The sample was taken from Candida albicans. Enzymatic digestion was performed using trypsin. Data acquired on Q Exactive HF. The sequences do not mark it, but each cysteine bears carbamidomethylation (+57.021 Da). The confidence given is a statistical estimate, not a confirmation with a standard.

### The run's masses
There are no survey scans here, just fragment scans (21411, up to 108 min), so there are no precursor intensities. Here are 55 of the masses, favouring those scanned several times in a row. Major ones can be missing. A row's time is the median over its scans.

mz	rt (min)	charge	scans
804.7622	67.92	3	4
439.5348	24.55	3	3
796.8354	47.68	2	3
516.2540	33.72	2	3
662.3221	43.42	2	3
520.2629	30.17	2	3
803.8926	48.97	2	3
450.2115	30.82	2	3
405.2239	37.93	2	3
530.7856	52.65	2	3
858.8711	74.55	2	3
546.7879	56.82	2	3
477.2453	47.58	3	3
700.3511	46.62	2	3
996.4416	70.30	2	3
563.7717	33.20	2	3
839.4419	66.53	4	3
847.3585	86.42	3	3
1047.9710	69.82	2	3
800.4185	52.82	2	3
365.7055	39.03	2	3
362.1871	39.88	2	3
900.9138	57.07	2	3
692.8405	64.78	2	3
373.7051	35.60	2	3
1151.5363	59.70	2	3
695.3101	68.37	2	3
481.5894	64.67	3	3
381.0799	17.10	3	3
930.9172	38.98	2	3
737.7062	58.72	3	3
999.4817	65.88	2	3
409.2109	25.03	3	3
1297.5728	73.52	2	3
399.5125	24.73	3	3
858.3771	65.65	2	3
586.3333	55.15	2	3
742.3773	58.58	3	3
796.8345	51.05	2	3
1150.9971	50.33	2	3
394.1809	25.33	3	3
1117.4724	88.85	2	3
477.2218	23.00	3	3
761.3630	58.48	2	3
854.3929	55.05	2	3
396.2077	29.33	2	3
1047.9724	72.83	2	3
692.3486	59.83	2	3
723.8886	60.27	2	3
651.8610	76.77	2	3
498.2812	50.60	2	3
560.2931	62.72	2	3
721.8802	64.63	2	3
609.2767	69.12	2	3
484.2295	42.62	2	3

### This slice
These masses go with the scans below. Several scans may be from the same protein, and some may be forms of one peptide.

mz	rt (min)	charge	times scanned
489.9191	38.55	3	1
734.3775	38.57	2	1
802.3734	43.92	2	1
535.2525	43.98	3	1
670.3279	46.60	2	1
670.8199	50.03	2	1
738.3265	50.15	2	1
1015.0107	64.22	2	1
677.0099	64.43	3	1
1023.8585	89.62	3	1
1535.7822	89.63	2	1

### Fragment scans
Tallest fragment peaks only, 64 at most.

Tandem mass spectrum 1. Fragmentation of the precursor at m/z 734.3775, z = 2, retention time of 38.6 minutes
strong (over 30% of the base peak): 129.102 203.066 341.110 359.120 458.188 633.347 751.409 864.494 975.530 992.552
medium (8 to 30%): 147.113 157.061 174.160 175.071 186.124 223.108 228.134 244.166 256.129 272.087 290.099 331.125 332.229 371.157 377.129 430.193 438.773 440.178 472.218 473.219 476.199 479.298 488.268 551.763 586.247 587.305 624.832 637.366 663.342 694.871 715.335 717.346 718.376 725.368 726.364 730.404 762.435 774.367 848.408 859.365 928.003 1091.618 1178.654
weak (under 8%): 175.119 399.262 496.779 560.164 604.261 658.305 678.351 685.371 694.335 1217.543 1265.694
Putative IDs: {"SDSSVQLNSAFGKK": 0.99}
Matched peaks: {"992.55": "y9", "864.49": "y8", "751.41": "y7", "975.53": "y9-NH3", "203.07": "b2", "359.12": "b4-H2O", "129.10": "y1-H2O", "633.35": "y12++", "458.19": "b5-H2O", "1091.62": "y10", "479.30": "y4", "637.37": "y6", "332.23": "y3", "1178.65": "y11", "290.10": "b3", "624.83": "y12-NH3++", "717.35": "b7", "476.20": "b5", "272.09": "b3-H2O", "175.07": "a2", "377.13": "b4", "725.37": "p-H2O++", "147.11": "y1", "186.12": "internal GK", "586.25": "b6-H2O", "228.13": "internal VQ", "488.27": "y9-NH3++", "496.78": "y9++", "604.26": "b6", "1265.69": "y12"}

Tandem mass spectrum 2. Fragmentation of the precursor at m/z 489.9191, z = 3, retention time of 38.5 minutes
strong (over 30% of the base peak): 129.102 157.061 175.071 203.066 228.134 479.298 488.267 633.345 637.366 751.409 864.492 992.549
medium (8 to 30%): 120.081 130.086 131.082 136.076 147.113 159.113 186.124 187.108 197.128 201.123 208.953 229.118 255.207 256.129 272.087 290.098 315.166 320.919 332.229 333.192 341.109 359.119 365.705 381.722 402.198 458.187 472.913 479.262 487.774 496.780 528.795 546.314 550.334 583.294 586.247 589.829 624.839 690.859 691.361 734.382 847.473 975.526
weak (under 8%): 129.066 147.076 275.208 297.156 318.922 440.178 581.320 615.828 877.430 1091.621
The same neutral mass as scan 1, in a different charge state and at about the same time. Shared peaks include that scan's y4, y6, y7, y8, y9, y9++, y10 and y12++.
Putative IDs: {"SDSSVQLNSAFGKK": 0.99}
Matched peaks: {"203.07": "b2", "864.49": "y8", "751.41": "y7", "175.07": "a2", "633.35": "y12++", "637.37": "y6", "992.55": "y9", "488.27": "y9-NH3++", "129.10": "y1-H2O", "479.30": "y4", "228.13": "internal VQ", "546.31": "y10++", "487.77": "y9-H2O++", "589.83": "y11++", "975.53": "y9-NH3", "550.33": "y5", "332.23": "y3", "147.11": "y1", "496.78": "y9++", "159.11": "internal SV-CO", "272.09": "b3-H2O", "120.08": "immonium F", "315.17": "internal SVQ", "458.19": "b5-H2O", "186.12": "internal GK", "359.12": "b4-H2O", "847.47": "y8-NH3", "187.11": "internal SV", "734.38": "y7-NH3", "691.36": "y13++ isotope", "624.84": "y12-NH3++", "402.20": "internal SSVQ", "586.25": "b6-H2O", "290.10": "b3", "130.09": "y1-NH3", "690.86": "y13++", "333.19": "internal FGK", "581.32": "y11-NH3++", "1091.62": "y10", "275.21": "y2", "297.16": "internal SVQ-H2O"}

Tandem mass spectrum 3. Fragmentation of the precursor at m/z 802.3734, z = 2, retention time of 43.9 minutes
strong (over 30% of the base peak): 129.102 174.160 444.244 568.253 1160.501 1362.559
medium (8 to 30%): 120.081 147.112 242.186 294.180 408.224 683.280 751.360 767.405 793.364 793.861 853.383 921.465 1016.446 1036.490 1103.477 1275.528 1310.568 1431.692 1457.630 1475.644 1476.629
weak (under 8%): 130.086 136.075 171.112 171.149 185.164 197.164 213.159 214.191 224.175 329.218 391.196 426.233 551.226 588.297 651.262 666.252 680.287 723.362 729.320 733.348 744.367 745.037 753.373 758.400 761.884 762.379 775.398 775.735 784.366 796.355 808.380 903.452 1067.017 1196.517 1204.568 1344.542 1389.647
Putative IDs: {"KLSDGSYGIDCNFK": 0.99}
Matched peaks: {"129.10": "y1-H2O", "1362.56": "y12", "1160.50": "y10", "568.25": "y4", "444.24": "b4", "853.38": "y7", "793.86": "p-NH3++", "683.28": "y5", "242.19": "b2", "1475.64": "y13", "1016.45": "y8", "793.36": "p-H2O++", "1036.49": "b10", "294.18": "y2", "1275.53": "y11", "147.11": "y1", "1310.57": "b12", "751.36": "b7", "921.47": "b9", "408.22": "y3", "1457.63": "b13", "1103.48": "y9", "120.08": "immonium F", "588.30": "b6", "329.22": "b3", "1196.52": "b11", "808.38": "b8", "723.36": "a7", "224.18": "b2-H2O", "1344.54": "y12-H2O", "551.23": "y4-NH3", "729.32": "b13++", "130.09": "y1-NH3", "733.35": "b7-H2O", "666.25": "y5-NH3", "391.20": "y3-NH3", "136.08": "immonium Y", "214.19": "a2", "426.23": "b4-H2O", "903.45": "b9-H2O", "171.11": "internal GI"}

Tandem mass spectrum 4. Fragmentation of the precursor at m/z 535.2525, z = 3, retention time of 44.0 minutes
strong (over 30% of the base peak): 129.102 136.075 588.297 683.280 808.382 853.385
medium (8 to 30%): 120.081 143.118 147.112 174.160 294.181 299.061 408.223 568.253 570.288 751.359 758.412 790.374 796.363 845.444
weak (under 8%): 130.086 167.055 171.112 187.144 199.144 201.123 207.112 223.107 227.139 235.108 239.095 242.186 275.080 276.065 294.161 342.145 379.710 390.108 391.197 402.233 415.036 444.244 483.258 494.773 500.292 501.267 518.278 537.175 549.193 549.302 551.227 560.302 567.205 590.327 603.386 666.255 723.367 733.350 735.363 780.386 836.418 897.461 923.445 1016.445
Same neutral mass as scan 3, in a different charge state and at about the same time. Recurring here: that scan's b8, y1, y2, y3, y4, y5, y7 and y8.
Putative IDs: {"KLSDGSYGIDCNFK": 0.99}
Matched peaks: {"683.28": "y5", "136.08": "immonium Y", "853.39": "y7", "808.38": "b8", "588.30": "b6", "129.10": "y1-H2O", "568.25": "y4", "570.29": "b6-H2O", "796.36": "y6", "143.12": "internal GI-CO", "120.08": "immonium F", "294.18": "y2", "790.37": "b8-H2O", "751.36": "b7", "147.11": "y1", "408.22": "y3", "390.11": "internal DCN", "276.07": "internal DC", "171.11": "internal GI", "560.30": "a6", "391.20": "y3-NH3", "537.18": "internal DCNF", "444.24": "b4", "733.35": "b7-H2O", "780.39": "a8", "666.26": "y5-NH3", "723.37": "a7", "1016.45": "y8", "342.15": "y5++", "501.27": "b5", "201.12": "internal LS", "130.09": "y1-NH3", "275.08": "internal CN", "551.23": "y4-NH3", "483.26": "b5-H2O", "242.19": "b2"}

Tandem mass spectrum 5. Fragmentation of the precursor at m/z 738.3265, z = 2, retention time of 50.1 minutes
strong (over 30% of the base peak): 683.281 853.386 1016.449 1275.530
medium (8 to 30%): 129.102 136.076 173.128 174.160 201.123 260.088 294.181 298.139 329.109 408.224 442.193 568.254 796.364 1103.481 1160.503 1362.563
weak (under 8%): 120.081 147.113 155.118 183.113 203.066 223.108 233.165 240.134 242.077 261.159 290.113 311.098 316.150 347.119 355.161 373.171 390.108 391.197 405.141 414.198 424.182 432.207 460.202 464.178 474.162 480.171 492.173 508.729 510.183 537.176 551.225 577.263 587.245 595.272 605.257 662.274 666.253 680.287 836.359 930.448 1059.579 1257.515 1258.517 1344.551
Relative to scan 3, the neutral mass is about 128.09 Da lighter. The peaks in common include scan 3's y4, y5, y7, y8, y9, y10, y11 and y12. Moved by the same mass: scan 3's b3 to 201.12 (b2 here), b4 to 316.15 (b3 here), b6 to 460.20 (b5 here), b8 to 680.29 (b7 here).
Putative IDs: {"LSDGSYGIDCNFK": 0.99}
Matched peaks: {"853.39": "y7", "1016.45": "y8", "683.28": "y5", "1275.53": "y11", "568.25": "y4", "1160.50": "y10", "173.13": "a2", "201.12": "b2", "1103.48": "y9", "796.36": "y6", "1362.56": "y12", "129.10": "y1-H2O", "260.09": "internal SDG", "136.08": "immonium Y", "298.14": "b3-H2O", "408.22": "y3", "442.19": "b5-H2O", "294.18": "y2", "347.12": "internal SDGS", "147.11": "y1", "203.07": "internal SD", "605.26": "b6-H2O", "316.15": "b3", "508.73": "y8++", "373.17": "b4", "120.08": "immonium F", "242.08": "internal SDG-H2O", "391.20": "y3-NH3", "460.20": "b5", "1258.52": "y11-H2O isotope", "183.11": "b2-H2O", "836.36": "y7-NH3", "666.25": "y5-NH3", "355.16": "b4-H2O", "551.23": "y4-NH3", "1344.55": "y12-H2O", "537.18": "internal DCNF", "680.29": "b7", "1257.52": "y11-H2O", "432.21": "a5", "390.11": "internal DCN", "662.27": "b7-H2O"}

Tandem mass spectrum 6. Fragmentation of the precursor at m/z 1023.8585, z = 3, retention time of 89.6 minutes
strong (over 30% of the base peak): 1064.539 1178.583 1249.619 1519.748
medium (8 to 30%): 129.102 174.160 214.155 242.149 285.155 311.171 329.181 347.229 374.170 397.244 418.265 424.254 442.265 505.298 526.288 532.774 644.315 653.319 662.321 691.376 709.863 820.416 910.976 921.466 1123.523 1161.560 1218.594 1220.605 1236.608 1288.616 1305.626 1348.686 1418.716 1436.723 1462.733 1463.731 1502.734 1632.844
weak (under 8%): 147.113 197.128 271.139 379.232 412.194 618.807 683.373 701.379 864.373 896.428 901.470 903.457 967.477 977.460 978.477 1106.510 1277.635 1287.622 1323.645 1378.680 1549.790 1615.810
Putative IDs: {"QLSITGTGYSDISLLGNVANPFEWSASLK via the M+1 peak": 0.99}
Matched peaks: {"1249.62": "y11", "1064.54": "y9", "1519.75": "y14", "1178.58": "y10", "1305.63": "b13-H2O", "691.38": "y6", "505.30": "y5", "1123.52": "b11", "242.15": "b2", "820.42": "y7", "424.25": "b4-H2O", "347.23": "y3", "532.77": "y9++", "285.16": "internal LGN", "1348.69": "y12", "214.16": "a2", "129.10": "y1-H2O", "1463.73": "y13 isotope", "418.27": "y4", "311.17": "b3-H2O", "1632.84": "y15", "1462.73": "y13", "374.17": "internal PFE", "1436.72": "b14", "921.47": "b9", "442.27": "b4", "1236.61": "b12", "1161.56": "y10-NH3", "1502.73": "y14-NH3", "1218.59": "b12-H2O", "1418.72": "b14-H2O", "526.29": "b5-NH3", "329.18": "b3", "1323.65": "b13", "1615.81": "y15-NH3", "683.37": "b7-H2O", "147.11": "y1", "701.38": "b7", "271.14": "internal GNV", "903.46": "b9-H2O"}

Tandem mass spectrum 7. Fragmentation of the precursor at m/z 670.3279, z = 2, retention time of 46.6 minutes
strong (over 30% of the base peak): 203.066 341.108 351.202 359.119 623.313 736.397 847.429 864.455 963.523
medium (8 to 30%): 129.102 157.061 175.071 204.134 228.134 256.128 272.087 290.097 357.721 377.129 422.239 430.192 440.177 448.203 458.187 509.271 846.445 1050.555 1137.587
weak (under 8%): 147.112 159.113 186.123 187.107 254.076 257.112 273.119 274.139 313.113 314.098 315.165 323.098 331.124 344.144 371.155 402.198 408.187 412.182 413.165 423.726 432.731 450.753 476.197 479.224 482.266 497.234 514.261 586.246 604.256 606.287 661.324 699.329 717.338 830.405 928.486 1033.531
Against scan 2, this peptide measures about 128.09 Da lighter. Recurring here: scan 2's b2, b3 and y1. Moved by the same mass: that scan's y3 to 204.13 (y2 here), y4 to 351.20 (y3 here), y5 to 422.24 (y4 here), y6 to 509.27 (y5 here), y7 to 623.31 (y6 here).
Putative IDs: {"SDSSVQLNSAFGK": 0.99}
Matched peaks: {"864.46": "y8", "736.40": "y7", "623.31": "y6", "847.43": "y8-NH3", "359.12": "b4-H2O", "203.07": "b2", "963.52": "y9", "351.20": "y3", "204.13": "y2", "458.19": "b5-H2O", "1050.56": "y10", "509.27": "y5", "272.09": "b3-H2O", "290.10": "b3", "175.07": "a2", "1137.59": "y11", "256.13": "internal SSV-H2O", "422.24": "y4", "846.45": "y8-H2O", "377.13": "b4", "228.13": "internal VQ", "448.20": "a5", "129.10": "y1-H2O", "476.20": "b5", "187.11": "y2-NH3", "147.11": "y1", "606.29": "y6-NH3", "423.73": "y8-H2O++", "661.32": "p-H2O++", "586.25": "b6-H2O", "315.17": "internal SVQ", "186.12": "y2-H2O", "482.27": "y9++", "432.73": "y8++", "273.12": "internal NSA", "604.26": "b6", "1033.53": "y10-NH3", "402.20": "internal SSVQ", "274.14": "internal SSV", "717.34": "b7", "699.33": "b7-H2O"}

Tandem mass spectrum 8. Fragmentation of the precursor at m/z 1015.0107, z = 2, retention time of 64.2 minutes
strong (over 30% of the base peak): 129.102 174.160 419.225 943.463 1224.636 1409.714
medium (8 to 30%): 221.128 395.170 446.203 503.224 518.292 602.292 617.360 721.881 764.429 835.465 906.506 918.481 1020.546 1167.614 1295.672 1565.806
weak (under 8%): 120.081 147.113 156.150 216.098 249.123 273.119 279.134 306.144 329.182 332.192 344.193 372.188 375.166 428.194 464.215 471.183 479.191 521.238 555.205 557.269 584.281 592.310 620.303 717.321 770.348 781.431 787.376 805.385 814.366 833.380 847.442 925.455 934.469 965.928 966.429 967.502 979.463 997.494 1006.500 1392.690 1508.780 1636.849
Putative IDs: {"TFGSAGVNAGFNAAFVVSNAK": 0.99}
Matched peaks: {"129.10": "y1-H2O", "1409.71": "y14", "1224.64": "y12", "419.23": "y4", "1295.67": "y13", "518.29": "y5", "1020.55": "y10", "1565.81": "y16", "503.22": "b6-H2O", "764.43": "y7", "617.36": "y6", "1167.61": "y11", "835.47": "y8", "602.29": "b7-H2O", "221.13": "a2", "906.51": "y9", "446.20": "b5-H2O", "249.12": "b2", "332.19": "y3", "216.10": "internal GSA", "1508.78": "y15", "592.31": "a7", "805.39": "b9", "620.30": "b7", "1636.85": "y17", "375.17": "b4-H2O", "147.11": "y1", "1006.50": "p-NH3++", "306.14": "b3", "1392.69": "y14-NH3", "372.19": "internal VSNA", "120.08": "immonium F", "464.22": "b5", "273.12": "internal SNA", "717.32": "b8-NH3", "787.38": "b9-H2O", "521.24": "b6"}

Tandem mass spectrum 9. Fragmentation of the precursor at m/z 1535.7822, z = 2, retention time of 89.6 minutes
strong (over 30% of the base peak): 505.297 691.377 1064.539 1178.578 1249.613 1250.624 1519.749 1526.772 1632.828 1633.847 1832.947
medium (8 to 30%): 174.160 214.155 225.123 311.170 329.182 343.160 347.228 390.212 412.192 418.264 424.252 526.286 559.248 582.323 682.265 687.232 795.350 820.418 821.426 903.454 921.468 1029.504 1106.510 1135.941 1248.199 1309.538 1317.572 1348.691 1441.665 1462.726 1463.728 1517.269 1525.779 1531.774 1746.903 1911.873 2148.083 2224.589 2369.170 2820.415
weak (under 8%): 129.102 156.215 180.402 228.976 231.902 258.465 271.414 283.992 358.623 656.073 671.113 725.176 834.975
Putative IDs: {"QLSITGTGYSDISLLGNVANPFEWSASLK via the M+2 peak": 0.99}
Matched peaks: {"1064.54": "y9", "1519.75": "y14", "1250.62": "y11 isotope", "1178.58": "y10", "691.38": "y6", "1249.61": "y11", "1832.95": "y17", "1632.83": "y15", "505.30": "y5", "526.29": "b5-NH3", "347.23": "y3", "424.25": "b4-H2O", "1348.69": "y12", "1463.73": "y13 isotope", "418.26": "y4", "2148.08": "y20", "1525.78": "p-H2O++", "821.43": "y7 isotope", "1462.73": "y13", "329.18": "b3", "311.17": "b3-H2O", "820.42": "y7", "214.16": "a2", "921.47": "b9", "903.45": "b9-H2O", "582.32": "b6-H2O", "1106.51": "b11-NH3", "225.12": "b2-NH3", "129.10": "y1-H2O"}

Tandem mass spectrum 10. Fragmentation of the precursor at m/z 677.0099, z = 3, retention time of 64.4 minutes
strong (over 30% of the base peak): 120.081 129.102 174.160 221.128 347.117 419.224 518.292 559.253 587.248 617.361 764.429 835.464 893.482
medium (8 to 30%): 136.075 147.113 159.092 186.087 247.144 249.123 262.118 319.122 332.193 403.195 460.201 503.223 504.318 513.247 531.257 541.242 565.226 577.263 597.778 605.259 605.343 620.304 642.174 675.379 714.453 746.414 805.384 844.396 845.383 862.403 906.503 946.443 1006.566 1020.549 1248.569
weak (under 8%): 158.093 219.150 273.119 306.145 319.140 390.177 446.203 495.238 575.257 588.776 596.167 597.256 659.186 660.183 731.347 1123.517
Same neutral mass as scan 8, in a different charge state and at about the same time. Recurring here: that scan's y3, y4, y5, y6, y7, y8, y9 and y10.
Putative IDs: {"TFGSAGVNAGFNAAFVVSNAK": 0.99}
Matched peaks: {"764.43": "y7", "120.08": "immonium F", "518.29": "y5", "221.13": "a2", "835.46": "y8", "617.36": "y6", "419.22": "y4", "129.10": "y1-H2O", "249.12": "b2", "906.50": "y9", "1020.55": "y10", "746.41": "y7-H2O", "503.22": "b6-H2O", "332.19": "y3", "186.09": "internal NA", "620.30": "b7", "862.40": "b10", "844.40": "b10-H2O", "262.12": "internal FN", "247.14": "internal FV", "147.11": "y1", "805.38": "b9", "845.38": "b10-NH3", "1248.57": "b14-NH3", "158.09": "internal NA-CO", "390.18": "internal NAGF", "319.14": "internal GFN", "1123.52": "b12", "219.15": "internal FV-CO", "306.15": "b3", "446.20": "b5-H2O", "273.12": "internal SNA"}

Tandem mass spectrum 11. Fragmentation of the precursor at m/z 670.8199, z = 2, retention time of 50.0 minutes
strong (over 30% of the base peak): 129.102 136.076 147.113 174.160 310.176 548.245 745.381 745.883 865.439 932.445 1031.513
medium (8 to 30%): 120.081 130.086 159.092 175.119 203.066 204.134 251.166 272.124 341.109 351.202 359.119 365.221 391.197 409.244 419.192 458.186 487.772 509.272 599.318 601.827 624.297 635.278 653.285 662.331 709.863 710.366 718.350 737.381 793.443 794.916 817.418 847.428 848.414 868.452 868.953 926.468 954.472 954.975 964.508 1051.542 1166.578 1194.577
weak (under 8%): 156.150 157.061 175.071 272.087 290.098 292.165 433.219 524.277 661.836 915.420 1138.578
Compared with scan 7, this peptide measures about 0.98 Da heavier. Shared peaks include scan 7's b2, b3, y1, y2, y3 and y5. Moved by the same mass, divided by the ion's charge: that scan's y6 to 624.30, y7 to 737.38, y8 to 865.44, y8++ to 433.22, y9 to 964.51.
Putative IDs: {"SDSSVQLN[Deamidated]SAFGK": 0.99}
Matched peaks: {"129.10": "y1-H2O", "865.44": "y8", "147.11": "y1", "737.38": "y7", "848.41": "y8-NH3", "624.30": "y6", "203.07": "b2", "359.12": "b4-H2O", "130.09": "y1-NH3", "964.51": "y9", "204.13": "y2", "509.27": "y5", "1051.54": "y10", "351.20": "y3", "120.08": "immonium F", "847.43": "y8-H2O", "458.19": "b5-H2O", "175.07": "a2", "272.09": "b3-H2O", "1138.58": "y11", "290.10": "b3", "433.22": "y8++"}

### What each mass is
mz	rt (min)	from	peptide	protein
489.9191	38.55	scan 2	SDSSVQLNSAFGKK	RBT1
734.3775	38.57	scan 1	SDSSVQLNSAFGKK	RBT1
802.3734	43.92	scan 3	KLSDGSYGIDCNFK	RBT1
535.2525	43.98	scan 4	KLSDGSYGIDCNFK	RBT1
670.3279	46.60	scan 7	SDSSVQLNSAFGK	RBT1
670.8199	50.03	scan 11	SDSSVQLN[Deamidated]SAFGK	RBT1
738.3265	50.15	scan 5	LSDGSYGIDCNFK	RBT1
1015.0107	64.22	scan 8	TFGSAGVNAGFNAAFVVSNAK	RBT1
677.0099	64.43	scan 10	TFGSAGVNAGFNAAFVVSNAK	RBT1
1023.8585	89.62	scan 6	QLSITGTGYSDISLLGNVANPFEWSASLK via the M+1 peak	RBT1
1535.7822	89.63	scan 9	QLSITGTGYSDISLLGNVANPFEWSASLK via the M+2 peak	RBT1

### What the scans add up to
- Scans 1, 2, 3, 4, 5, 6, 7, 8, 9, 10 and 11: 6 peptides of Cell wall protein RBT1 (RBT1, Q59TP1). These scans cover residues 75-123 and 126-154 of its 721 residues.